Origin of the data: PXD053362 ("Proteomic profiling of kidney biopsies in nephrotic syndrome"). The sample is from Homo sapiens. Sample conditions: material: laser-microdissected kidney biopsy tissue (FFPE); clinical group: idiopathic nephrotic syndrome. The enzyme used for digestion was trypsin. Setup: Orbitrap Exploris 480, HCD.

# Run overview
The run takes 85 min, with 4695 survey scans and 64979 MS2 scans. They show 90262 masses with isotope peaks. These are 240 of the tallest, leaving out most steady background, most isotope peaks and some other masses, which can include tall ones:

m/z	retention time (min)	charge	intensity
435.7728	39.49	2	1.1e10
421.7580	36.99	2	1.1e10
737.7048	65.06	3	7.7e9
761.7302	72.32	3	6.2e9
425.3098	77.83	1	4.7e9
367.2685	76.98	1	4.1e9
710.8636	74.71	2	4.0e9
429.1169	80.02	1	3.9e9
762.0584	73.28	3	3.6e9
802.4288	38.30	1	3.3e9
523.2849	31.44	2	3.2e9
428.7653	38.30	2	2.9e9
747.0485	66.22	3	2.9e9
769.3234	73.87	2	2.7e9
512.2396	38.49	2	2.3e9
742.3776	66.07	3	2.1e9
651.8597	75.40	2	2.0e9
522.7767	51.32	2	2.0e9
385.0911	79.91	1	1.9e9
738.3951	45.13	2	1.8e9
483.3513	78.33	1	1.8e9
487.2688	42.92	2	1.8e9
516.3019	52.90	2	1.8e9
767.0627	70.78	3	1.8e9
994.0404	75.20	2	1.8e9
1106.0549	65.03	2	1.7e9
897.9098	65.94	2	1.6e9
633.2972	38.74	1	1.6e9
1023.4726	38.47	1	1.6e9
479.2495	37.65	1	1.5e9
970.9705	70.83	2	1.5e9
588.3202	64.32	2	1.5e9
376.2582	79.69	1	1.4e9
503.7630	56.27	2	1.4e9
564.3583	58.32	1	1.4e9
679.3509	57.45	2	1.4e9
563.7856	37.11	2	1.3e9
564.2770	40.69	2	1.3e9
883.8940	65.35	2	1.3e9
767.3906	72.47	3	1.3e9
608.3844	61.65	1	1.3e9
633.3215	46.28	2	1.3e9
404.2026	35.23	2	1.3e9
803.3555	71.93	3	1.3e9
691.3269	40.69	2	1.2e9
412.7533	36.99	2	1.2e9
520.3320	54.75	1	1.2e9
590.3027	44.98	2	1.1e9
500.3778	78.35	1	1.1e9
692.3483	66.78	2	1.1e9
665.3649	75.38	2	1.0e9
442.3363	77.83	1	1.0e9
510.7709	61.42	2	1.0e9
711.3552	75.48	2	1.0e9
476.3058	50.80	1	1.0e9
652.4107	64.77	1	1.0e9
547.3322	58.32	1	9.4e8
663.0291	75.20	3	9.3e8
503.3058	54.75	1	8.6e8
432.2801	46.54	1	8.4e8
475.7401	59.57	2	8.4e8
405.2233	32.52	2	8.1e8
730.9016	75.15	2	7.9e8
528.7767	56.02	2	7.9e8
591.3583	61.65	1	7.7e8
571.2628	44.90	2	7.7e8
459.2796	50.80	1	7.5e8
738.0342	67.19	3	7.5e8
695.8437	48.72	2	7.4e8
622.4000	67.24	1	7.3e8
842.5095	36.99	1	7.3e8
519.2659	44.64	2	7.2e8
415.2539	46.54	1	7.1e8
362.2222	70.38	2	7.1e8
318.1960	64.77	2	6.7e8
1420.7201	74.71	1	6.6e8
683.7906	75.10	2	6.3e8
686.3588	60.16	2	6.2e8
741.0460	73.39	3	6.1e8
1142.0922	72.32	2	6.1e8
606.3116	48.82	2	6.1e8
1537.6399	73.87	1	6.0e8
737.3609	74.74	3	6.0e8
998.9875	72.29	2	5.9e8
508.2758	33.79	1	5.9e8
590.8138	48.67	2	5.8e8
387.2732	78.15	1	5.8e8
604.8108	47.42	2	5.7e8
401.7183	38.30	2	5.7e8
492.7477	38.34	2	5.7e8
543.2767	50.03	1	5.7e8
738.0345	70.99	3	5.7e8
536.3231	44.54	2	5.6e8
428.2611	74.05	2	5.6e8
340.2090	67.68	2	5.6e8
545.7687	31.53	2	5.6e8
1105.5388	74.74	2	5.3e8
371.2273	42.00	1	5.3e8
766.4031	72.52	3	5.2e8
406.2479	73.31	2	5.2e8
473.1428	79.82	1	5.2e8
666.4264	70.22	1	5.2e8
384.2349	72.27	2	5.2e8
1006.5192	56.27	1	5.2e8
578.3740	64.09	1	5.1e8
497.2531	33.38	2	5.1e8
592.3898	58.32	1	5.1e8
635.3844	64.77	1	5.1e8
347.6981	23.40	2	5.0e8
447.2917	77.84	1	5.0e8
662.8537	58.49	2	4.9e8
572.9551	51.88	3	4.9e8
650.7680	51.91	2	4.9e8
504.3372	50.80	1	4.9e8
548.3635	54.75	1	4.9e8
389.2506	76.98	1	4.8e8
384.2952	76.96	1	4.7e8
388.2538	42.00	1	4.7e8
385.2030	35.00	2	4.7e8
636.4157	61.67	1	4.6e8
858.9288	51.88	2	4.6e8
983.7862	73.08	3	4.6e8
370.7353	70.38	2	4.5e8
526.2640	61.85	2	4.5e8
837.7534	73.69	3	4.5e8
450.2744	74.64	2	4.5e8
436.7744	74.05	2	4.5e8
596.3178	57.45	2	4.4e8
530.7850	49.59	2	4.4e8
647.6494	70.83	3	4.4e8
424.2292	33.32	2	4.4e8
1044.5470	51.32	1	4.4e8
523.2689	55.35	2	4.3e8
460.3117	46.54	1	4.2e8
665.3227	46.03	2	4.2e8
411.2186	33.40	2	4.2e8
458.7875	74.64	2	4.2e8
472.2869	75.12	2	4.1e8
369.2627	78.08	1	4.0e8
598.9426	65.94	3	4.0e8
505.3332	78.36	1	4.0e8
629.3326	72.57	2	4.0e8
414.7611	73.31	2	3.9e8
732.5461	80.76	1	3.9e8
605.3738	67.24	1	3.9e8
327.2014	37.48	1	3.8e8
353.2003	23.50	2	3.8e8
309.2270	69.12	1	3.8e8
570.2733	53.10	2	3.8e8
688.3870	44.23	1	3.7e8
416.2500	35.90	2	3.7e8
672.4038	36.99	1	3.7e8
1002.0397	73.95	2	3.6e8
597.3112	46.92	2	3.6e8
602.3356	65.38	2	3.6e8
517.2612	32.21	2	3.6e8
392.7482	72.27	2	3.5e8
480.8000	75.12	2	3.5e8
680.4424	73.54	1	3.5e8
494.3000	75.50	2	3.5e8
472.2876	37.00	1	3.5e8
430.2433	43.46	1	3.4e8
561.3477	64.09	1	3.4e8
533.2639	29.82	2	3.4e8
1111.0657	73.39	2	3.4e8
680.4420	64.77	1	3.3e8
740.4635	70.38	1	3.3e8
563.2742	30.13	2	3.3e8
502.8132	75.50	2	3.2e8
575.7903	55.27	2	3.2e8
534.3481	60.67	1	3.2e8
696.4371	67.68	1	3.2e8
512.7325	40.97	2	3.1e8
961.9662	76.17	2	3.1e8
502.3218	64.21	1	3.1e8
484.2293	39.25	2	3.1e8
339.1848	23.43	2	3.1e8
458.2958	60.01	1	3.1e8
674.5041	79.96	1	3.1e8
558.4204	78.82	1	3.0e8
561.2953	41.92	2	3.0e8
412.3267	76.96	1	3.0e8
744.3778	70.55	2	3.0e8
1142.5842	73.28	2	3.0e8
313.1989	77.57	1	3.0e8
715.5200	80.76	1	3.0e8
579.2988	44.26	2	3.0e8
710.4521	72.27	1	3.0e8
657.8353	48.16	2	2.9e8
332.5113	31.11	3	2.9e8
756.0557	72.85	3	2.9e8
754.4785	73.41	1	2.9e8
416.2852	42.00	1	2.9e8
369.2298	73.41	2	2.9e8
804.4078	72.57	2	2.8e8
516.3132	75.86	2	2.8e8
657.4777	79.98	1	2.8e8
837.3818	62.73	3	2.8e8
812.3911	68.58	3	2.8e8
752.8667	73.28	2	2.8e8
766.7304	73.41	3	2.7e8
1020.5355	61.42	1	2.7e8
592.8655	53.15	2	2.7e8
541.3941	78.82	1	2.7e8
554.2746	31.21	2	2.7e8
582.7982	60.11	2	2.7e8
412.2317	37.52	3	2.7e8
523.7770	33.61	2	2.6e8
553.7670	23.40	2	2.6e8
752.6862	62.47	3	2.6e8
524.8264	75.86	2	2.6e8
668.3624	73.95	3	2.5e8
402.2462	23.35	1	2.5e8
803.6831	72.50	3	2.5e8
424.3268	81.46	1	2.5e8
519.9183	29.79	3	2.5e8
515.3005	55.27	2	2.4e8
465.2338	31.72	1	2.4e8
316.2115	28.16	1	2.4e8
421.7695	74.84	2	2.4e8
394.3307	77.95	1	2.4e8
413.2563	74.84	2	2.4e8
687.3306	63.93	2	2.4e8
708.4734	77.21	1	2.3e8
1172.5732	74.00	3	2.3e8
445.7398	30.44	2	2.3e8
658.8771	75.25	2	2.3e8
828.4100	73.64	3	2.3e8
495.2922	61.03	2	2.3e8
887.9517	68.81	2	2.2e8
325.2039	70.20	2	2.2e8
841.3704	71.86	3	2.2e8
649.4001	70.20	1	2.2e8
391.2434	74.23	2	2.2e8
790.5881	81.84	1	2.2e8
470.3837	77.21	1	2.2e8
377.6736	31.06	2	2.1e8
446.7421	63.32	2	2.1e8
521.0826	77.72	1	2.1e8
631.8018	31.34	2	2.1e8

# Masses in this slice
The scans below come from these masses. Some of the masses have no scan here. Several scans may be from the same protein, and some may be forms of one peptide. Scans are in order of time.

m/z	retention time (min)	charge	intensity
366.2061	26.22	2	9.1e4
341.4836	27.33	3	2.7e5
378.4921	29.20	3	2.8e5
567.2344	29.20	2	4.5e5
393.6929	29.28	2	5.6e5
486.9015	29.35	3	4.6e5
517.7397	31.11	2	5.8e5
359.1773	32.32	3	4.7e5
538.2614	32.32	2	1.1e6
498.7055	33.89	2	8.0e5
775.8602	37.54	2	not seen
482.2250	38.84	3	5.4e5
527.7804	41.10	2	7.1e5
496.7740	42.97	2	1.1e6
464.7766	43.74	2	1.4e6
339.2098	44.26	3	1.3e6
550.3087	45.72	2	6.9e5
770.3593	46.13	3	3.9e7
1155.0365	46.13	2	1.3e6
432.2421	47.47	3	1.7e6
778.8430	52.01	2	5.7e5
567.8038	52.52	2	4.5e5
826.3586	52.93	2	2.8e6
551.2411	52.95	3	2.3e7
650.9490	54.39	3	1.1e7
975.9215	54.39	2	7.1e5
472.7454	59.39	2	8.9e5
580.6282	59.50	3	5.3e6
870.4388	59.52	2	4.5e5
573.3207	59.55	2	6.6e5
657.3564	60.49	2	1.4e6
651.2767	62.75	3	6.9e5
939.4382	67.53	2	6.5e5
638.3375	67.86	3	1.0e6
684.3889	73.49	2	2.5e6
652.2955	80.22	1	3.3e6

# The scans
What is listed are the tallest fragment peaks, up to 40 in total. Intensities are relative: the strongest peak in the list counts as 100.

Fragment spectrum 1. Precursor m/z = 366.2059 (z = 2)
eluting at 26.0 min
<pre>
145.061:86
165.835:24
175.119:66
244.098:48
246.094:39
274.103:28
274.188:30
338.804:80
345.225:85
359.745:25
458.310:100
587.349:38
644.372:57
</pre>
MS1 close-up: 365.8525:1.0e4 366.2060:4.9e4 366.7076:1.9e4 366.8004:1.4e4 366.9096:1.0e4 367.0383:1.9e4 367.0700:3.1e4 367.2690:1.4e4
Identified fragments:
- 458.310: y4
- 145.061: b2
- 345.225: y3
- 175.119: y1
- 644.372: y6
- 587.349: y5
- 274.188: y2
- 274.103: b3
Match: SGELAVR
How sure: 0.99
Lower-ranked matches: none
Protein: Very long-chain specific acyl-CoA dehydrogenase, mitochondrial (ACADVL, P49748)

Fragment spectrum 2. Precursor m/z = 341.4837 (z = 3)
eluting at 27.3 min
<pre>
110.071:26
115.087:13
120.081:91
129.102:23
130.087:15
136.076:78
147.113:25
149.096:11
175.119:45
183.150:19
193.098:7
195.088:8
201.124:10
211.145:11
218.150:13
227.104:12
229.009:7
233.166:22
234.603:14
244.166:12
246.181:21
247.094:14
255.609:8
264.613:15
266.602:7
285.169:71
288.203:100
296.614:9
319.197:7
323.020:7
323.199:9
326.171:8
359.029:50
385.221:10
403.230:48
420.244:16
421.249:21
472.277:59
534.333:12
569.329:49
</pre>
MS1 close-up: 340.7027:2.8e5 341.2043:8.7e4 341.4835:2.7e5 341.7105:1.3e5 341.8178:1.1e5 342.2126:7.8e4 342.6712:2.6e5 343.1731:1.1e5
Identified fragments:
- 288.203: y2
- 136.076: imm. Y
- 403.230: y3
- 175.119: y1
- 110.071: imm. H
- 385.221: y3-18
Match: DM[Oxidation]HGYDIR
How sure: 0.90
Lower-ranked matches: none
Protein: Sarcosine dehydrogenase, mitochondrial (SARDH, Q9UL12)

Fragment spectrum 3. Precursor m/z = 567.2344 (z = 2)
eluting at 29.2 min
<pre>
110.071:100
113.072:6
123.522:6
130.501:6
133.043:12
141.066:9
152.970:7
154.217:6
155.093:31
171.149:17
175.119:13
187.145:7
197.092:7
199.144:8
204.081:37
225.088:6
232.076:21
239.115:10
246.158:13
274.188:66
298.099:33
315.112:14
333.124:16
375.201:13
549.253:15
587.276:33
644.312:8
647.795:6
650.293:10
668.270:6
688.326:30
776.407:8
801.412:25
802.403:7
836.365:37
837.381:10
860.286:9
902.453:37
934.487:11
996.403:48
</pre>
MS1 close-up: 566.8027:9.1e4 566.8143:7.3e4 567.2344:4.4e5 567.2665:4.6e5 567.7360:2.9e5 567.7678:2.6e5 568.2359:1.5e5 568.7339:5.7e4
Identified fragments:
- 110.071: imm. H
- 274.188: y2
- 996.403: y7
- 836.365: y6
- 298.099: b2
- 549.253: y4
- 175.119: y1
- 133.043: imm. C(cam)
- 650.293: y5
- 860.286: b6
Match: HC[Carbamidomethyl]WTC[Carbamidomethyl]DVR
How sure: 0.99
Lower-ranked matches: none
Protein: Glycine amidinotransferase, mitochondrial (GATM, P50440)

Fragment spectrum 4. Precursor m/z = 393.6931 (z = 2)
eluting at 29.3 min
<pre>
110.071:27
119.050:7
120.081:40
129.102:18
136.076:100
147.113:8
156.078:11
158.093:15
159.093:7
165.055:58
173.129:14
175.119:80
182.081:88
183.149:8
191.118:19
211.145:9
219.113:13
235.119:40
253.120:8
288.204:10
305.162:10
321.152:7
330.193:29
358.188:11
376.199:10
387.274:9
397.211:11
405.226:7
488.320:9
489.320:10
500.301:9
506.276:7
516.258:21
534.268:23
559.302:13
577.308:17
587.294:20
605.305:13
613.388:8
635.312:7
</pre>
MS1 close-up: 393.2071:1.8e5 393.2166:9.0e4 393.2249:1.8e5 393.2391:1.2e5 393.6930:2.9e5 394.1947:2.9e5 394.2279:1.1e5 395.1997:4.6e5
Identified fragments:
- 136.076: imm. Y
- 182.081: y1
- 235.119: b2
- 330.193: b3-18
- 110.071: imm. H
- 534.268: b5
- 516.258: b5-18
- 587.294: b6-18
- 577.308: a6
- 605.305: b6
- 397.211: internal PLGE
- 211.145: internal PL
- 183.149: internal PL-28
- 253.120: y2
- 405.226: b4
- 506.276: a5
Match: HPLGEAY
How sure: 0.95
Lower-ranked matches: none
Protein: Haloacid dehalogenase-like hydrolase domain-containing protein 3 (HDHD3, Q9BSH5)

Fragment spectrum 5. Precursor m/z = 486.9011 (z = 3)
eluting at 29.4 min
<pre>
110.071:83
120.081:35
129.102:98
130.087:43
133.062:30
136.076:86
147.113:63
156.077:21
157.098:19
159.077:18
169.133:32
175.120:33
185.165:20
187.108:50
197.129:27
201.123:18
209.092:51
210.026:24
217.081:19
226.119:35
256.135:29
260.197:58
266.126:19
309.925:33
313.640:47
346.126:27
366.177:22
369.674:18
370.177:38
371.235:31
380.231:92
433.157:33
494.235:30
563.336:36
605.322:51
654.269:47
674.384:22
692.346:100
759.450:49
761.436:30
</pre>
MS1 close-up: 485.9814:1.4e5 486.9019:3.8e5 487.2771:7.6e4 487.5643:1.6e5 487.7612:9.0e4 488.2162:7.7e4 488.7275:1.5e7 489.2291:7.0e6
Identified fragments:
- 692.346: y6
- 129.102: y1-18
- 110.071: imm. H
- 147.113: y1
- 260.197: y2
- 654.269: b5
- 130.087: y1-17
- 433.157: internal SSEE
- 494.235: b4
- 346.126: internal SEE
- 366.177: b3
- 201.123: a2
Match: VEHQC[Carbamidomethyl]LSSEELK
How sure: 0.99
Lower-ranked matches: none
Protein: Peroxisomal sarcosine oxidase (PIPOX, Q9P0Z9)

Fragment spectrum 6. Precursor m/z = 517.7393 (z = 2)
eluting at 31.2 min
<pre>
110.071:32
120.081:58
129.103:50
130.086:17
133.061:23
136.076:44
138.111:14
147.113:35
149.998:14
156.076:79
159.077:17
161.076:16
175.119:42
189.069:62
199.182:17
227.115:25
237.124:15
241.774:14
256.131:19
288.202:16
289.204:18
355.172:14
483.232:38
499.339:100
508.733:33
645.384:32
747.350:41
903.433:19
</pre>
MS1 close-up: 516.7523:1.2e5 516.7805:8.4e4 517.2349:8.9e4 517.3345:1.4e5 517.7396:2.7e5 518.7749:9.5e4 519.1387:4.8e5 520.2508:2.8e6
Identified fragments:
- 156.076: y1
- 189.069: b2
- 136.076: imm. Y
- 747.350: y7
- 483.232: y5
- 508.733: prec-18^2
- 110.071: imm. H
- 227.115: y2
- 903.433: y9
- 161.076: a2
- 355.172: y3
Match: MGVTYGAQAH
How sure: 0.99
Lower-ranked matches: none
Protein: Sarcosine dehydrogenase, mitochondrial (SARDH, Q9UL12)

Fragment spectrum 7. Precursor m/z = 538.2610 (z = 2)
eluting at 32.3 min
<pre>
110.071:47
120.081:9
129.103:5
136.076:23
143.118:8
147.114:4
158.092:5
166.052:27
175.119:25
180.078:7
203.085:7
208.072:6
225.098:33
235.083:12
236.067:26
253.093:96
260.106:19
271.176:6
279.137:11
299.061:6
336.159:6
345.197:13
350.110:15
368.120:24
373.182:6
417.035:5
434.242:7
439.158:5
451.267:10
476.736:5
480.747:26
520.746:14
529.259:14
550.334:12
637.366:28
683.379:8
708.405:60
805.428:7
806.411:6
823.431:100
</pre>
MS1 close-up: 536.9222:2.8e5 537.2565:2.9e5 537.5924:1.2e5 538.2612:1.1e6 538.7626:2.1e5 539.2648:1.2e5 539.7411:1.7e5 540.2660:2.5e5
Identified fragments:
- 823.431: y7
- 253.093: b2
- 708.405: y6
- 110.071: imm. H
- 225.098: a2
- 637.366: y5
- 480.747: y8^2
- 175.119: y1
- 368.120: b3
- 136.076: imm. Y
- 350.110: b3-18
- 529.259: prec-18^2
- 235.083: b2-18
- 550.334: y4
- 451.267: y3
- 434.242: y3-17
- 805.428: y7-18
- 271.176: y2-17
- 806.411: y7-17
- 158.092: y1-17
- 439.158: b4
Match: DHDASVYLR
How sure: 0.99
Lower-ranked matches: none
Protein: Sarcosine dehydrogenase, mitochondrial (SARDH, Q9UL12)

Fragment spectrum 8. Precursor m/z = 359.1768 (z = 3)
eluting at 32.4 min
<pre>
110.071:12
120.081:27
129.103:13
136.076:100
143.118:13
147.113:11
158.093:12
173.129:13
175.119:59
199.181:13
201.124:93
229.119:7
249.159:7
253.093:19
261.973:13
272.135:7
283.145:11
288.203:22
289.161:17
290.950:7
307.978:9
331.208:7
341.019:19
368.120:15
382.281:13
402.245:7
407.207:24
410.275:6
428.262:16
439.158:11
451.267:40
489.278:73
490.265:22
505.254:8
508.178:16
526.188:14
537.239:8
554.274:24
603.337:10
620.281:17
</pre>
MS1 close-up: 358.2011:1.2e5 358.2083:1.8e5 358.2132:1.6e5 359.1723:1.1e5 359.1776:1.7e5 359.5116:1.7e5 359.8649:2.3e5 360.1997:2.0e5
The same neutral mass as scan 7, at another charge and at about the same time. The peaks in common include scan 7's b2, b3, b4, y1 and y3.
Identified fragments:
- 136.076: imm. Y
- 175.119: y1
- 451.267: y3
- 288.203: y2
- 253.093: b2
- 508.178: b5-18
- 368.120: b3
- 526.188: b5
- 110.071: imm. H
- 158.093: y1-17
- 439.158: b4
Match: DHDASVYLR
How sure: 0.99
Lower-ranked matches: none
Protein: Sarcosine dehydrogenase, mitochondrial (SARDH, Q9UL12)

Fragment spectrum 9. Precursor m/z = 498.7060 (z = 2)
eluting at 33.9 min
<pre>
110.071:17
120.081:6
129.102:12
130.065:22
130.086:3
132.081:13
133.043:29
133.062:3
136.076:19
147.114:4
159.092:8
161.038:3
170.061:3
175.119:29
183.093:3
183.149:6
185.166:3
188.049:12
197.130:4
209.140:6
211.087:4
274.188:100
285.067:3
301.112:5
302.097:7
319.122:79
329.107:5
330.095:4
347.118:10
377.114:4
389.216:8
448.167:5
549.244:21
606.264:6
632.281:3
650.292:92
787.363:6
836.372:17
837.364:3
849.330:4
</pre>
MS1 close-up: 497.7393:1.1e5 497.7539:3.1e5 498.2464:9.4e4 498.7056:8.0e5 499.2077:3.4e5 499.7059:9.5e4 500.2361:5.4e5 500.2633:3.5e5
Relative to scan 3, the neutral mass is about 137.06 Da lighter. The peaks in common include scan 3's y1, y2, y4, y5 and y6.
Identified fragments:
- 274.188: y2
- 650.292: y5
- 319.122: a2
- 133.043: a1
- 175.119: y1
- 549.244: y4
- 836.372: y6
- 347.118: b2
- 159.092: imm. W
- 389.216: y3
- 329.107: b2-18
- 448.167: b3
- 377.114: internal TC[Carbamidomethyl]D
- 632.281: y5-18
Match: C[Carbamidomethyl]WTC[Carbamidomethyl]DVR
How sure: 0.99
Lower-ranked matches: none
Protein: Glycine amidinotransferase, mitochondrial (GATM, P50440)

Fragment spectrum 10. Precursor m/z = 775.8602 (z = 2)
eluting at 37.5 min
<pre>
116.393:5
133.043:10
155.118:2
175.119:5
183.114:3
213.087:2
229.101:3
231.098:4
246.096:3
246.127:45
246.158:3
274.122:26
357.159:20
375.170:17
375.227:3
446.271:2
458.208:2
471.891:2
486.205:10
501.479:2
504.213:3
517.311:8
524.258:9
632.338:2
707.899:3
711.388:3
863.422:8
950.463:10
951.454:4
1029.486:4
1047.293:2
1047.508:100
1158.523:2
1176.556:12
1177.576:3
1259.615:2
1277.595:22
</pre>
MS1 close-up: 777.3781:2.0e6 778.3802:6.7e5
Identified fragments:
- 1047.508: y11
- 246.127: a2
- 274.122: b2
- 1277.595: y13
- 357.159: b3-18
- 375.170: b3
- 1176.556: y12
- 133.043: a1
- 486.205: b4-18
- 950.463: y10
- 524.258: y11^2
- 863.422: y9
- 517.311: y5
- 175.119: y1
- 231.098: internal TE
- 504.213: b4
- 632.338: y6
- 446.271: y4
- 213.087: internal TE-18
Match: C[Carbamidomethyl]LTEPSSGSDAASIR
How sure: 0.99
Lower-ranked matches: none
Protein: Very long-chain specific acyl-CoA dehydrogenase, mitochondrial (ACADVL, P49748)

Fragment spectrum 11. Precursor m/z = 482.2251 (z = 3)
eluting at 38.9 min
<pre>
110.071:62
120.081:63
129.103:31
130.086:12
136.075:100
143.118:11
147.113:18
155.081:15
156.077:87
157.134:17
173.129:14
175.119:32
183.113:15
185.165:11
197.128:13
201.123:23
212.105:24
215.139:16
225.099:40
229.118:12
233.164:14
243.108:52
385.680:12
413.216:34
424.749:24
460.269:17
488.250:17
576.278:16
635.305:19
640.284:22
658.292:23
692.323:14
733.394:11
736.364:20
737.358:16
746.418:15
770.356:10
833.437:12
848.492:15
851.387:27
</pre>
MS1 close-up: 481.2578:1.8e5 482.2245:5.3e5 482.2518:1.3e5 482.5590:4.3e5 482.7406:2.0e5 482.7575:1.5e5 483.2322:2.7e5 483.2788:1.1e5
Identified fragments:
- 136.075: imm. Y
- 156.077: y1
- 120.081: imm. F
- 110.071: imm. H
- 243.108: y2
- 225.099: y2-18
- 413.216: y4
- 851.387: b8-18
- 212.105: internal PN
- 658.292: b6
- 201.123: internal LS
- 640.284: b6-18
- 576.278: y5
- 183.113: internal LS-18
- 173.129: internal LS-28
- 385.680: y7-17^2
- 770.356: y7-17
Match: AQSHSFPNYGLSH
How sure: 0.90
Lower-ranked matches: none
Protein: Haloacid dehalogenase-like hydrolase domain-containing protein 3 (HDHD3, Q9BSH5)

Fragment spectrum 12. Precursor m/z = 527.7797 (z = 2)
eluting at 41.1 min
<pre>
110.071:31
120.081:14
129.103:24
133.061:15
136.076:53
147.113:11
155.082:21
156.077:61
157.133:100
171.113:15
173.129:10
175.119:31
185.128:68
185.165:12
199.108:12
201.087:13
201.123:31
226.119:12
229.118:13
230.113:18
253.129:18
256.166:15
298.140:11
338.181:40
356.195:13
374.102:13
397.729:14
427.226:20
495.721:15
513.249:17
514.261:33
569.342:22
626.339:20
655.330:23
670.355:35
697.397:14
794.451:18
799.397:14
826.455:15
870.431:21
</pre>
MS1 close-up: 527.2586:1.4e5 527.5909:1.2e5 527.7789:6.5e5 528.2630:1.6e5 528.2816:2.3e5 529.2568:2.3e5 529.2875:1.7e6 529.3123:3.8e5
Identified fragments:
- 157.133: a2
- 185.128: b2
- 156.077: y1
- 338.181: y3-18
- 670.355: y7
- 514.261: y5
- 201.123: internal SL
- 110.071: imm. H
- 870.431: y9
- 427.226: y4
- 256.166: b3
- 799.397: y8
- 201.087: internal AE
- 356.195: y3
- 173.129: internal SL-28
Match: ALAEGVSASLH
How sure: 0.99
Lower-ranked matches: none
Protein: Protein deacetylase HDAC6 (HDAC6, Q9UBN7)

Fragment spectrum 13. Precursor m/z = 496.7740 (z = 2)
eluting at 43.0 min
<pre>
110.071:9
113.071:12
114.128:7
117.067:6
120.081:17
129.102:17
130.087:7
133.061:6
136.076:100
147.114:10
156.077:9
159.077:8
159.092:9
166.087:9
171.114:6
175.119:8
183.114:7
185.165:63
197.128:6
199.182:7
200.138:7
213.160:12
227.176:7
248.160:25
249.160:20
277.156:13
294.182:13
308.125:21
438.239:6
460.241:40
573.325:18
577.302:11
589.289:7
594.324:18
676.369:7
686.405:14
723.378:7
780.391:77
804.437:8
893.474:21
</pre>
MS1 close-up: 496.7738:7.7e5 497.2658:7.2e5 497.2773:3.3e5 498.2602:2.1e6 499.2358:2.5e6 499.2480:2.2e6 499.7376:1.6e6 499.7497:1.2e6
Identified fragments:
- 780.391: y8
- 185.165: a2
- 893.474: y9
- 594.324: y6
- 120.081: imm. F
- 129.102: y1-18
- 294.182: y2
- 277.156: y2-17
- 213.160: b2
- 577.302: y6-17
- 147.114: y1
- 130.087: y1-17
- 723.378: y7
- 438.239: y4
- 171.114: internal LG
Match: VLGEVGSGFK
How sure: 0.99
Lower-ranked matches: none
Protein: Very long-chain specific acyl-CoA dehydrogenase, mitochondrial (ACADVL, P49748)

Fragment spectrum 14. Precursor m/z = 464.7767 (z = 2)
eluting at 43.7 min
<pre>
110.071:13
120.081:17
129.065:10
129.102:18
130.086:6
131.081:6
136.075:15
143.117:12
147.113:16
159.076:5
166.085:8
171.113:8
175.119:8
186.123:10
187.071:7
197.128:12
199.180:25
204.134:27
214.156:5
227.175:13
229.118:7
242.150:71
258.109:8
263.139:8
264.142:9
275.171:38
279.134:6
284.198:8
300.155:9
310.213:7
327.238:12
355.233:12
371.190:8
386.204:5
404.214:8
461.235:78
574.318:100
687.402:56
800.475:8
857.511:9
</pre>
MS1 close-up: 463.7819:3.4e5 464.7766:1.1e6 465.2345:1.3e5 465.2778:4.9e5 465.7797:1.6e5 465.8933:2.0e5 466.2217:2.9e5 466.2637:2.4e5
Identified fragments:
- 574.318: y6
- 461.235: y5
- 242.150: b3
- 687.402: y7
- 275.171: y3
- 204.134: y2
- 199.180: internal LL-28
- 129.102: y1-18
- 147.113: y1
- 227.175: internal LL
- 327.238: a4
- 143.117: internal GL-28
- 355.233: b4
- 186.123: y2-18
- 129.065: b2
- 300.155: internal LGE
- 857.511: y9
- 258.109: internal GEA
- 284.198: internal GLL
- 171.113: internal GL
- 371.190: internal LGEA
- 404.214: y4
- 187.071: internal GE
- 130.086: y1-17
- 159.076: internal GE-28
- 386.204: y4-18
- 214.156: a3
Match: AGLLLGEAGK
How sure: 0.99
Lower-ranked matches: none
Protein: Very long-chain specific acyl-CoA dehydrogenase, mitochondrial (ACADVL, P49748)

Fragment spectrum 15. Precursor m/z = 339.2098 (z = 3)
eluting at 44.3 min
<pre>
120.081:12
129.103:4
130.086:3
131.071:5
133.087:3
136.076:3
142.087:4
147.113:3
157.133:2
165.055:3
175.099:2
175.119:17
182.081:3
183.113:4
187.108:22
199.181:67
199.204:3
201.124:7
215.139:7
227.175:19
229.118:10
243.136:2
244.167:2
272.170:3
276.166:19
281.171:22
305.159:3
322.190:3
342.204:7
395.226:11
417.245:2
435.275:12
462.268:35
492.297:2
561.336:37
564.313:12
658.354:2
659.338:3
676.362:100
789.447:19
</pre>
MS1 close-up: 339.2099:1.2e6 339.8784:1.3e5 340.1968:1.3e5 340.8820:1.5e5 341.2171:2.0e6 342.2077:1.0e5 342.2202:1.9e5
Identified fragments:
- 676.362: y5
- 199.181: a2
- 561.336: y4
- 462.268: y3
- 281.171: y4^2
- 789.447: y6
- 227.175: b2
- 276.166: y2
- 175.119: y1
- 395.226: y6^2
- 229.118: internal LD
- 342.204: internal LLD
- 201.124: internal LD-28
- 659.338: y5-17
- 658.354: y5-18
Match: ILLDVK[Carboxymethyl]TR
How sure: 0.75
Lower-ranked matches: something else - 0.25
Protein: Keratin, type I cytoskeletal 14 (KRT14, P02533) (or a close relative), a common contaminant, if the peptide is right

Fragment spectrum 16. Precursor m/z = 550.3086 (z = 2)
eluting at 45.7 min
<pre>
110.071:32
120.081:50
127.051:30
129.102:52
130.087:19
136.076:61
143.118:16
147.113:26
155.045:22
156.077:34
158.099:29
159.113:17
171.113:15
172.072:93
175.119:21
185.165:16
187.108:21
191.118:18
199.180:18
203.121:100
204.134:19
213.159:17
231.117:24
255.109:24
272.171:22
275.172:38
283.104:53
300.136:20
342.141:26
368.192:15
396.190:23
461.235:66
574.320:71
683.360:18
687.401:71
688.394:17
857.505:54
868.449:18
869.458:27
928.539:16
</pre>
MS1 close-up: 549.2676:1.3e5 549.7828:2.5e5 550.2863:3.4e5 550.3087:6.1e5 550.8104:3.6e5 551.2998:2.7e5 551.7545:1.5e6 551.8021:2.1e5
Against scan 14, the neutral mass is about 171.06 Da heavier. Shared peaks include that scan's y1, y2, y3, y5, y6, y7 and y9.
Identified fragments:
- 172.072: b2
- 574.320: y6
- 687.401: y7
- 461.235: y5
- 857.505: y9
- 283.104: b4-17
- 129.102: y1-18
- 275.172: y3
- 147.113: y1
- 396.190: b5-17
- 155.045: b2-17
- 187.108: y2-17
- 130.087: y1-17
- 204.134: y2
- 928.539: y10
- 143.118: internal GL-28
- 171.113: internal GL
Match: GNAGLLLGEAGK
How sure: 0.99
Lower-ranked matches: none
Protein: Very long-chain specific acyl-CoA dehydrogenase, mitochondrial (ACADVL, P49748)

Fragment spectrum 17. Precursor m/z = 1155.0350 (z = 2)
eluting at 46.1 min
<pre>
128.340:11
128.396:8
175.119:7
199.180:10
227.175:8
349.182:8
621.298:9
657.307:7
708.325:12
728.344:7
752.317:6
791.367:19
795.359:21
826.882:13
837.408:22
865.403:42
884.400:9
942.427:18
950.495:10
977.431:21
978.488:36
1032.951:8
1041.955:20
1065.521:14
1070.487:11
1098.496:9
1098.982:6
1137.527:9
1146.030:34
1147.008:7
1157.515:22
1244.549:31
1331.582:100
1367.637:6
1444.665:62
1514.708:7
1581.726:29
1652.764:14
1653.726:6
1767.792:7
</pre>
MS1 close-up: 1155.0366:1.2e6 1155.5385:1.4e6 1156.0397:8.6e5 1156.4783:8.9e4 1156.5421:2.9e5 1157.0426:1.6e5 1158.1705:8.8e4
Identified fragments:
- 1331.582: y13
- 1444.665: y14
- 865.403: b8
- 978.488: b9
- 1146.030: prec-18^2
- 1244.549: y12
- 1581.726: y15
- 837.408: a8
- 1157.515: y11
- 977.431: y19^2
- 795.359: y8
- 1041.955: y20^2
- 791.367: y15^2
- 942.427: y9
- 1652.764: y16
- 1065.521: b10
- 826.882: y16^2
- 708.325: y7
- 1070.487: y10
- 950.495: a9
- 199.180: a2
- 884.400: y17^2
- 621.298: y6
- 1098.496: y21^2
- 349.182: y3
- 1032.951: y20-18^2
- 227.175: b2
- 728.344: b7
- 175.119: y1
- 1514.708: b14
- 657.307: b6
- 1767.792: y17
- 1367.637: b13
Match: LLEGEDAHLSSSQFSSGSQSSR
How sure: 0.99
Lower-ranked matches: none
Protein: Keratin, type I cytoskeletal 14 (KRT14, P02533) (or a close relative), a common contaminant

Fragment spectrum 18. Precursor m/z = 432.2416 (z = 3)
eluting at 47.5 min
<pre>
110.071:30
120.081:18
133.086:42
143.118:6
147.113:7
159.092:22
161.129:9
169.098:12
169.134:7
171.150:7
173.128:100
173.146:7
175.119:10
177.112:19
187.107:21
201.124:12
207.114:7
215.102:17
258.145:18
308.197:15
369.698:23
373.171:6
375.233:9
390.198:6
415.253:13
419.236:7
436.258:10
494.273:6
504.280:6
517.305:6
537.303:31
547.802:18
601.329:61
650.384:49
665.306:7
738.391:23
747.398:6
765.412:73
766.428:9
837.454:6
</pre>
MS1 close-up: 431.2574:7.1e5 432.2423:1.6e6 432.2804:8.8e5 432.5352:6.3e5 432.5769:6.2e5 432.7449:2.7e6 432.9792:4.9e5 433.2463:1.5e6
Identified fragments:
- 173.128: a2
- 601.329: y5
- 110.071: imm. H
- 369.698: y6^2
- 738.391: y6
- 258.145: internal LSG
- 547.802: y10^2
- 201.124: b2
- 175.119: y1
- 375.233: y3
- 419.236: y7^2
- 504.280: y4
- 837.454: y7
Match: SLSGLVHPELSR
How sure: 0.99
Lower-ranked matches: none
Protein: Very long-chain specific acyl-CoA dehydrogenase, mitochondrial (ACADVL, P49748)

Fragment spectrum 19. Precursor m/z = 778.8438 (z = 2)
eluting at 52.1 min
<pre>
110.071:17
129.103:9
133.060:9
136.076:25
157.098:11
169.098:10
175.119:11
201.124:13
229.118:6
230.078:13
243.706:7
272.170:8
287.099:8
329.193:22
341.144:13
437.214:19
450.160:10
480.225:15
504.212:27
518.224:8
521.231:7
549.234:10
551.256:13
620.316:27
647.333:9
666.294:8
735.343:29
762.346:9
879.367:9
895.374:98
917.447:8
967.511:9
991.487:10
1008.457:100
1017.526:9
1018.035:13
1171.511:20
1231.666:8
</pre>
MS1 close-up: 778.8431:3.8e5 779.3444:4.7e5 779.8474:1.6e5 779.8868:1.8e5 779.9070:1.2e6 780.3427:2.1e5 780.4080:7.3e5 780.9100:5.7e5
Identified fragments:
- 1008.457: y8
- 895.374: y7
- 735.343: y6
- 620.316: y5
- 136.076: imm. Y
- 329.193: y3
- 1171.511: y9
- 230.078: internal DN
- 157.098: b2
- 175.119: y1
- 549.234: b5
- 450.160: internal GDNY
- 129.103: a2
- 287.099: internal GDN
- 272.170: y2
Match: VGDNYLC[Carbamidomethyl]DYQGPR
How sure: 0.99
Lower-ranked matches: none
Protein: Haloacid dehalogenase-like hydrolase domain-containing protein 3 (HDHD3, Q9BSH5)

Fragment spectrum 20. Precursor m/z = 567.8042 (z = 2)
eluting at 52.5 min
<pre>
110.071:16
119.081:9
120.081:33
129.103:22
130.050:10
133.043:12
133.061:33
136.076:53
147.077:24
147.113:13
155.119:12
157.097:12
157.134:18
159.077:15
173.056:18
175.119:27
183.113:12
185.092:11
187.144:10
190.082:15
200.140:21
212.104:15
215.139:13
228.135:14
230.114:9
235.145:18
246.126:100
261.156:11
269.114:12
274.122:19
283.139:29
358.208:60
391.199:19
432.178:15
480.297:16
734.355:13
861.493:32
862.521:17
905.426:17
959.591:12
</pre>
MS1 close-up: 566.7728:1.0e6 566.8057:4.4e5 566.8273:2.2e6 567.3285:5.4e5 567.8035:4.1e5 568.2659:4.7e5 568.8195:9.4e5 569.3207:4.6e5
Identified fragments:
- 246.126: a2
- 358.208: y3
- 136.076: imm. Y
- 861.493: y7
- 129.103: y1-18
- 391.199: internal YLN
- 274.122: b2
- 147.113: y1
- 133.043: a1
- 261.156: y2
Match: C[Carbamidomethyl]IYLNIPNK
How sure: 0.95
Lower-ranked matches: none
Protein: N(G),N(G)-dimethylarginine dimethylaminohydrolase 1 (DDAH1, O94760)

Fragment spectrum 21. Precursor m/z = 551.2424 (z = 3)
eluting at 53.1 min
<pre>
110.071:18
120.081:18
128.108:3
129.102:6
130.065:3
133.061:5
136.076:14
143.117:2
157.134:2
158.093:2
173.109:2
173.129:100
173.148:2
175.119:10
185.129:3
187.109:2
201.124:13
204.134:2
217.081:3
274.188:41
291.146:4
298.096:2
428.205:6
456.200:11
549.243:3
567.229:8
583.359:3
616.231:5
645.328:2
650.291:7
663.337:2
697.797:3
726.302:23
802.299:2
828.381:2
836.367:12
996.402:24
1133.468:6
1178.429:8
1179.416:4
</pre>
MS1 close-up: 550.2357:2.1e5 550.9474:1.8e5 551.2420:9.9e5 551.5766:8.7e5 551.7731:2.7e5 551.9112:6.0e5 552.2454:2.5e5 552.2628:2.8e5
Compared with scan 3, this peptide measures about 518.25 Da heavier. Recurring here: scan 3's y1, y2, y4, y5, y6 and y7.
Identified fragments:
- 173.129: a2
- 274.188: y2
- 996.402: y7
- 726.302: y12^2
- 110.071: imm. H
- 120.081: imm. F
- 201.124: b2
- 836.367: y6
- 175.119: y1
- 567.229: y8^2
- 650.291: y5
- 1133.468: y8
- 697.797: y11^2
- 549.243: y4
- 158.093: y1-17
- 298.096: internal HC[Carbamidomethyl]
Match: SLGGGFHC[Carbamidomethyl]WTC[Carbamidomethyl]DVR
How sure: 0.99
Lower-ranked matches: none
Protein: Glycine amidinotransferase, mitochondrial (GATM, P50440)

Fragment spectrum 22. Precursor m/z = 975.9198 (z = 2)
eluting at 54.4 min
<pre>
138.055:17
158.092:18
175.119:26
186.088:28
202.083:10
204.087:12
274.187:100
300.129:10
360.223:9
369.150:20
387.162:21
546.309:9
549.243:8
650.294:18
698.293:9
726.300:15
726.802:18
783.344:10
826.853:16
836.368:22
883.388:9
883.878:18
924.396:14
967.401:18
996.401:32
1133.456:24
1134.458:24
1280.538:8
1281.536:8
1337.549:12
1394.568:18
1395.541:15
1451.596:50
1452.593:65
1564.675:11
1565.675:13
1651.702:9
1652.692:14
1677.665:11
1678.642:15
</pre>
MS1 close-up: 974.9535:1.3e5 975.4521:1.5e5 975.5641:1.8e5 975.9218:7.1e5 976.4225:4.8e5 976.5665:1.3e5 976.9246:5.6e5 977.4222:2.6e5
Against scan 21, this peptide measures about 299.12 Da heavier. Shared peaks include scan 21's y1, y2, y4, y5, y6, y7, y8 and y12^2.
Identified fragments:
- 274.187: y2
- 1452.593: y12 iso1
- 1451.596: y12
- 996.401: y7
- 186.088: b2
- 175.119: y1
- 1134.458: y8 iso1
- 1133.456: y8
- 836.368: y6
- 387.162: b4
- 369.150: b4-18
- 1394.568: y11
- 967.401: prec-17^2
- 158.092: a2
- 650.294: y5
- 726.802: y12^2 iso1
- 726.300: y12^2
- 1652.692: y14 iso1
- 1565.675: y13 iso1
- 1337.549: y10
- 1564.675: y13
- 1677.665: b15
- 300.129: b3
- 202.083: internal NS
- 883.388: y15^2
- 1651.702: y14
- 549.243: y4
- 1281.536: y9 iso1
- 1280.538: y9
Match: NANSLGGGFHC[Carbamidomethyl]WTC[Carbamidomethyl]DVR
How sure: 0.99
Lower-ranked matches: none
Protein: Glycine amidinotransferase, mitochondrial (GATM, P50440)

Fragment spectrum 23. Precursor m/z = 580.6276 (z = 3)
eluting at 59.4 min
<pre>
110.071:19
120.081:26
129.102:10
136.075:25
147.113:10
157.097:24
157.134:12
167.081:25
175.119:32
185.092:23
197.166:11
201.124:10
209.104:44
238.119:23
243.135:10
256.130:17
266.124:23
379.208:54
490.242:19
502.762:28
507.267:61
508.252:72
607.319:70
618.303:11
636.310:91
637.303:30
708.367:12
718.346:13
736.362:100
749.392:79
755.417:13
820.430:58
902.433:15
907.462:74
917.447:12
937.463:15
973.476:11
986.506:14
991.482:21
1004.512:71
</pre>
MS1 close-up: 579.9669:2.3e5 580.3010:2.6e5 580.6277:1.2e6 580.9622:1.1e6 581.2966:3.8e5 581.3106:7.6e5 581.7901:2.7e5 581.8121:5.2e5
Identified fragments:
- 736.362: b7
- 636.310: y5
- 749.392: y6
- 907.462: y8
- 508.252: b5
- 1004.512: y9
- 607.319: b6
- 507.267: y4
- 820.430: y7
- 379.208: b4
- 209.104: b2
- 175.119: y1
- 502.762: y9^2
- 120.081: imm. F
- 167.081: internal PS-18
- 157.097: internal PS-28
- 266.124: b3
- 238.119: internal PSA-18
- 185.092: internal PS
- 991.482: b10
- 490.242: b5-18
- 110.071: imm. H
- 256.130: internal PSA
- 902.433: b9-18
- 986.506: y9-18
- 718.346: b7-18
- 708.367: a7
- 973.476: b10-18
- 618.303: y5-18
- 243.135: internal LE
Match: AHGLEVEPSALEQGFR
How sure: 0.99
Lower-ranked matches: none
Protein: Haloacid dehalogenase-like hydrolase domain-containing protein 3 (HDHD3, Q9BSH5)

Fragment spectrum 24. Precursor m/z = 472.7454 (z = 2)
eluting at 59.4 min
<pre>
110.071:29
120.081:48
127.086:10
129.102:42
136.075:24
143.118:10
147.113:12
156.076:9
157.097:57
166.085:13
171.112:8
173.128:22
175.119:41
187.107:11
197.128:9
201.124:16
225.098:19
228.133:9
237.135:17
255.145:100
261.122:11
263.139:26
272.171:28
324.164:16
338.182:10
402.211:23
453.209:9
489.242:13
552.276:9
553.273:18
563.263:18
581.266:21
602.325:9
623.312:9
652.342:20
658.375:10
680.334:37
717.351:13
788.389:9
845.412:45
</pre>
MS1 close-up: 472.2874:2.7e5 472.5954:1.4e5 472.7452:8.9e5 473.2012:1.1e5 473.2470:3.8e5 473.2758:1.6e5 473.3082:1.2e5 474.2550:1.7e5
Identified fragments:
- 157.097: b2
- 120.081: imm. F
- 845.412: y8
- 129.102: a2
- 680.334: b7
- 110.071: imm. H
- 402.211: y3
- 173.128: internal LS-28
- 652.342: a7
- 225.098: internal SH
- 237.135: internal HV
- 201.124: internal LS
- 324.164: internal SHV
- 166.085: y1
- 717.351: y6
- 489.242: y4
- 338.182: internal LSH
- 788.389: y7
- 453.209: internal DLSH
- 602.325: y5
- 228.133: b3
Match: VGADLSHVF
How sure: 0.99
Lower-ranked matches: none
Protein: ATP-dependent (S)-NAD(P)H-hydrate dehydratase (NAXD, Q8IW45)

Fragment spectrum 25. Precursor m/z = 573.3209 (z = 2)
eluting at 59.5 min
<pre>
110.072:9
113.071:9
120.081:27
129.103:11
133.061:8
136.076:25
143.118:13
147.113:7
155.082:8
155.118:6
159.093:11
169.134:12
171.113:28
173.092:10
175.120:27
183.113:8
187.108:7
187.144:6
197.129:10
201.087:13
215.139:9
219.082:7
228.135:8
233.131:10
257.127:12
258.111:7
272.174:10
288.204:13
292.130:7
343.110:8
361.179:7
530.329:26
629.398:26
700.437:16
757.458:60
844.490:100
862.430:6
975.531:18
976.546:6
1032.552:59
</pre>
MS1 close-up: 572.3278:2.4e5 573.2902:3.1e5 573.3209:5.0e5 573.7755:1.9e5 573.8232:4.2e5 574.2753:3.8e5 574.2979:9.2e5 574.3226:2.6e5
Identified fragments:
- 844.490: y8
- 757.458: y7
- 1032.552: y10
- 171.113: b2
- 175.120: y1
- 530.329: y4
- 629.398: y5
- 975.531: y9
- 700.437: y6
- 143.118: a2
- 228.135: internal GAV
- 219.082: internal MS
Match: LGMSGAVLLER
How sure: 0.99
Lower-ranked matches: none
Protein: Sarcosine dehydrogenase, mitochondrial (SARDH, Q9UL12)

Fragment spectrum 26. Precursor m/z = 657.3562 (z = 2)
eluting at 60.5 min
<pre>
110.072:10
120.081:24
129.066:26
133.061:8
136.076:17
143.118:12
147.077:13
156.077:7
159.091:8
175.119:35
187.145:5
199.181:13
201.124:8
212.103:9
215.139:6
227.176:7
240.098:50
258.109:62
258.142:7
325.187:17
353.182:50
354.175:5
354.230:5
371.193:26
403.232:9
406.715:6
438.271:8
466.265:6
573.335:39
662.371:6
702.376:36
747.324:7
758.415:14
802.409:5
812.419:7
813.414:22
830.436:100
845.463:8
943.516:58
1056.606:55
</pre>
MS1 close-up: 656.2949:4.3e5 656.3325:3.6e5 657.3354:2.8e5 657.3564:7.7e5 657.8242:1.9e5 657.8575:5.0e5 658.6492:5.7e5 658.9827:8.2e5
Identified fragments:
- 830.436: y7
- 258.109: b2
- 943.516: y8
- 1056.606: y9
- 353.182: b3-18
- 240.098: b2-18
- 573.335: y5
- 702.376: y6
- 175.119: y1
- 371.193: b3
- 813.414: y7-17
- 199.181: internal LI-28
- 403.232: y3
- 227.176: internal LI
- 812.419: y7-18
- 466.265: b4-18
- 406.715: y7-18^2
Match: EQLIQEGLLDR
How sure: 0.99
Lower-ranked matches: none
Protein: Protein deacetylase HDAC6 (HDAC6, Q9UBN7)

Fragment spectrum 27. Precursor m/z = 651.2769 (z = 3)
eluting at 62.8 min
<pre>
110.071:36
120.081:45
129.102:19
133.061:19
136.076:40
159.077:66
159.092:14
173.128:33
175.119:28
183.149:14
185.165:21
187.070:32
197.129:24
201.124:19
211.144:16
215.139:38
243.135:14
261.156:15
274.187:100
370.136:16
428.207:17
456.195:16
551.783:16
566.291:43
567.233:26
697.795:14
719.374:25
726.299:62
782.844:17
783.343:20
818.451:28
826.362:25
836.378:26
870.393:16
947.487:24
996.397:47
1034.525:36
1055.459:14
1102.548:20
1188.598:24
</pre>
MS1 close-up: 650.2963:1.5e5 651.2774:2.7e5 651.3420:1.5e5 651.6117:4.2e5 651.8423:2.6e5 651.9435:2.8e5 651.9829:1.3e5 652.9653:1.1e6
Compared with scan 22, the neutral mass is about 0.98 Da heavier. The peaks in common include that scan's y1, y2, y6, y7 and y12^2. Shifted by that mass: that scan's b2 to 187.070.
Identified fragments:
- 274.187: y2
- 159.077: a2
- 726.299: y12^2
- 996.397: y7
- 120.081: imm. F
- 110.071: imm. H
- 173.128: internal SL-28
- 187.070: b2
- 175.119: y1
- 567.233: y8^2
- 836.378: y6
- 826.362: y14^2
- 783.343: y13^2 iso1
- 201.124: internal SL
- 782.844: y13^2
- 370.136: b4-18
- 159.092: imm. W
- 697.795: y11^2
Match: N[Deamidated]ANSLGGGFHC[Carbamidomethyl]WTC[Carbamidomethyl]DVR
How sure: 0.90
Lower-ranked matches: none
Protein: Glycine amidinotransferase, mitochondrial (GATM, P50440)

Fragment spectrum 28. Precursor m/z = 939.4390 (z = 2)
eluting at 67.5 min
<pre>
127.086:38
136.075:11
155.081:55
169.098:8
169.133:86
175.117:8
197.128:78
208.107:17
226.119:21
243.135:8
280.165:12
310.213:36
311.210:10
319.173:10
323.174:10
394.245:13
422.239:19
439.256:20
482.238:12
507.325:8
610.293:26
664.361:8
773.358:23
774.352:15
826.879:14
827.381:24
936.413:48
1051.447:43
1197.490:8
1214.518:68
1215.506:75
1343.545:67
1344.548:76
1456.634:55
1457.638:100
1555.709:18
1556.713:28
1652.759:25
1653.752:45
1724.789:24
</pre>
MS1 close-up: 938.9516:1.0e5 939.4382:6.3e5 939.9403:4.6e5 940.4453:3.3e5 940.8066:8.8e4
Identified fragments:
- 169.133: internal PV-28
- 197.128: internal PV
- 1344.548: y11 iso1
- 1214.518: y10
- 1343.545: y11
- 1456.634: y12
- 155.081: b2
- 936.413: y8
- 1653.752: y14 iso1
- 1051.447: y9
- 127.086: a2
- 310.213: internal PVL
- 1556.713: y13 iso1
- 610.293: y6
- 1652.759: y14
- 827.381: y14^2 iso1
- 773.358: y7
- 226.119: b3
- 439.256: internal PVLE
- 422.239: b5
- 1555.709: y13
- 208.107: b3-18
- 826.879: y14^2
- 394.245: a5
- 482.238: y4
- 136.075: imm. Y
- 319.173: y3
- 323.174: b4
- 1197.490: y10-17
- 175.117: y1
- 664.361: b7
- 169.098: internal PA
- 243.135: internal LE
Match: GPAPVLEYDYYGAYGSR
How sure: 0.99
Lower-ranked matches: none
Protein: Sarcosine dehydrogenase, mitochondrial (SARDH, Q9UL12)

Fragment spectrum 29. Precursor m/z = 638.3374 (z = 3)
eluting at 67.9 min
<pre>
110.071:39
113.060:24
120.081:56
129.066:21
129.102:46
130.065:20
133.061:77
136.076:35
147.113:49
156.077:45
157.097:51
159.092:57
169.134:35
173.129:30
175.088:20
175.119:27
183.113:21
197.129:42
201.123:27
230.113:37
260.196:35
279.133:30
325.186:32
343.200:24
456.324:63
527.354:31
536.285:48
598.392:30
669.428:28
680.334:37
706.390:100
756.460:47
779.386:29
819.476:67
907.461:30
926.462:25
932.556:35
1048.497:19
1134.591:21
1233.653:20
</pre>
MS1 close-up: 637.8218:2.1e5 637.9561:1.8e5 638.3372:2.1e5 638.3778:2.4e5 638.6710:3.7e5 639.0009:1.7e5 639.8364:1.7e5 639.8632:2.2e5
Relative to scan 24, this peptide measures about 968.51 Da heavier. Shared peaks include that scan's b2 and b7. Moved by the same mass: scan 24's y1 to 1134.591 (y11 here).
Identified fragments:
- 456.324: y4
- 120.081: imm. F
- 157.097: b2
- 147.113: y1
- 756.460: y8
- 129.102: a2
- 197.129: internal PV
- 110.071: imm. H
- 230.113: internal ASA
- 680.334: b7
- 169.134: internal PV-28
- 260.196: y2
- 527.354: y5
- 598.392: y6
- 907.461: y18^2
- 173.129: internal LS-28
- 669.428: y7
- 201.123: internal LS
- 926.462: b9
- 183.113: internal LS-18
- 129.066: internal GA
- 1134.591: y11
- 1233.653: y12
Match: VGADLSHVFC[Carbamidomethyl]ASAAAPVIK
How sure: 0.99
Lower-ranked matches: none
Protein: ATP-dependent (S)-NAD(P)H-hydrate dehydratase (NAXD, Q8IW45)

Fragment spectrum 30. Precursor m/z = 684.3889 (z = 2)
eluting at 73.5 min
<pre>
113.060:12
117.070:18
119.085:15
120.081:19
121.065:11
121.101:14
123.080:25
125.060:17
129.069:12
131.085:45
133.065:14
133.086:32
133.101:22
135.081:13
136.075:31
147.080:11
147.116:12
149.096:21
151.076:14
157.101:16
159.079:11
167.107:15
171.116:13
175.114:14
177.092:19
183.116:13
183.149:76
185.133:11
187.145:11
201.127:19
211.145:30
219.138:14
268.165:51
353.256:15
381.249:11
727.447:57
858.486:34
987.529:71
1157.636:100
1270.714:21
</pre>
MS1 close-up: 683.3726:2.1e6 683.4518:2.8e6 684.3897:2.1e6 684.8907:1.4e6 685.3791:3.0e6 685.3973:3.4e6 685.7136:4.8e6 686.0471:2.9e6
Identified fragments:
- 1157.636: y10
- 183.149: a2
- 987.529: y8
- 727.447: y6
- 268.165: b3
- 858.486: y7
- 211.145: b2
- 1270.714: y11
- 353.256: a4
- 381.249: b4
Match: PLGIEMPLQTLR
How sure: 0.99
Lower-ranked matches: none
Protein: Peroxisomal sarcosine oxidase (PIPOX, Q9P0Z9)

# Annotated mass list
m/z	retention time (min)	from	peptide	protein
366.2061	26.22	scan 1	SGELAVR	ACADVL
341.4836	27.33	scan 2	DM[Oxidation]HGYDIR	SARDH
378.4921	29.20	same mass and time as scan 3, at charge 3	HC[Carbamidomethyl]WTC[Carbamidomethyl]DVR	GATM
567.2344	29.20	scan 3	HC[Carbamidomethyl]WTC[Carbamidomethyl]DVR	GATM
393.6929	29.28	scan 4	HPLGEAY	HDHD3
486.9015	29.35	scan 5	VEHQC[Carbamidomethyl]LSSEELK	PIPOX
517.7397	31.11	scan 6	MGVTYGAQAH	SARDH
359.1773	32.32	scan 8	DHDASVYLR	SARDH
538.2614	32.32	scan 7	DHDASVYLR	SARDH
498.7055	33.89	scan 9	C[Carbamidomethyl]WTC[Carbamidomethyl]DVR	GATM
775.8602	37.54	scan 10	C[Carbamidomethyl]LTEPSSGSDAASIR	ACADVL
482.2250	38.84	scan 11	AQSHSFPNYGLSH	HDHD3
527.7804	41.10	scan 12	ALAEGVSASLH	HDAC6
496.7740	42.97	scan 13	VLGEVGSGFK	ACADVL
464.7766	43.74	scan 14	AGLLLGEAGK	ACADVL
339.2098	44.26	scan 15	ILLDVK[Carboxymethyl]TR (uncertain)	KRT14 (or a close relative), a contaminant, if the peptide is right
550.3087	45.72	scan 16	GNAGLLLGEAGK	ACADVL
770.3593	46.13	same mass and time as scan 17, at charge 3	LLEGEDAHLSSSQFSSGSQSSR	KRT14 (or a close relative), a contaminant
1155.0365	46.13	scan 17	LLEGEDAHLSSSQFSSGSQSSR	KRT14 (or a close relative), a contaminant
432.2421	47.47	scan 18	SLSGLVHPELSR	ACADVL
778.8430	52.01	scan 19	VGDNYLC[Carbamidomethyl]DYQGPR	HDHD3
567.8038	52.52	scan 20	C[Carbamidomethyl]IYLNIPNK	DDAH1
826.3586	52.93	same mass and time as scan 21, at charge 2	SLGGGFHC[Carbamidomethyl]WTC[Carbamidomethyl]DVR	GATM
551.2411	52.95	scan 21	SLGGGFHC[Carbamidomethyl]WTC[Carbamidomethyl]DVR	GATM
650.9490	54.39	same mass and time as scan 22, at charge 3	NANSLGGGFHC[Carbamidomethyl]WTC[Carbamidomethyl]DVR	GATM
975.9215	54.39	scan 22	NANSLGGGFHC[Carbamidomethyl]WTC[Carbamidomethyl]DVR	GATM
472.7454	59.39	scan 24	VGADLSHVF	NAXD
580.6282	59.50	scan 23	AHGLEVEPSALEQGFR	HDHD3
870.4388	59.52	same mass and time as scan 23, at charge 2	AHGLEVEPSALEQGFR	HDHD3
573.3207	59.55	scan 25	LGMSGAVLLER	SARDH
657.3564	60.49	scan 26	EQLIQEGLLDR	HDAC6
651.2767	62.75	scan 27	N[Deamidated]ANSLGGGFHC[Carbamidomethyl]WTC[Carbamidomethyl]DVR	GATM
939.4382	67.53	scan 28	GPAPVLEYDYYGAYGSR	SARDH
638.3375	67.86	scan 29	VGADLSHVFC[Carbamidomethyl]ASAAAPVIK	NAXD
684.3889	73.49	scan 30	PLGIEMPLQTLR	PIPOX
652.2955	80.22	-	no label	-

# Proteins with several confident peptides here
- Scans 1, 10, 13, 14, 16 and 18: 6 peptides of Very long-chain specific acyl-CoA dehydrogenase, mitochondrial (ACADVL, P49748). These scans cover residues 215-229, 322-331, 496-507 and 520-538 of its 655 residues.
- Scans 2, 6, 7, 8, 25 and 28: 5 peptides of Sarcosine dehydrogenase, mitochondrial (SARDH, Q9UL12). These scans cover residues 88-98, 312-320, 436-443, 515-531 and 893-902 of its 918 residues.
- Scans 3, 9, 21, 22 and 27: 4 peptides of Glycine amidinotransferase, mitochondrial (GATM, P50440). These scans cover residues 397-413 of its 423 residues.
- Scans 4, 11, 19 and 23: 4 peptides of Haloacid dehalogenase-like hydrolase domain-containing protein 3 (HDHD3, Q9BSH5). These scans cover residues 23-29, 35-50, 55-67 and 190-202 of its 251 residues.
- Scans 5 and 30: 2 peptides of Peroxisomal sarcosine oxidase (PIPOX, Q9P0Z9). These scans cover residues 115-126 and 212-223 of its 390 residues.
- Scans 12 and 26: 2 peptides of Protein deacetylase HDAC6 (HDAC6, Q9UBN7). These scans cover residues 117-127 and 390-400 of its 1215 residues.
- Scans 24 and 29: 2 peptides of ATP-dependent (S)-NAD(P)H-hydrate dehydratase (NAXD, Q8IW45). These scans cover residues 99-117 of its 347 residues.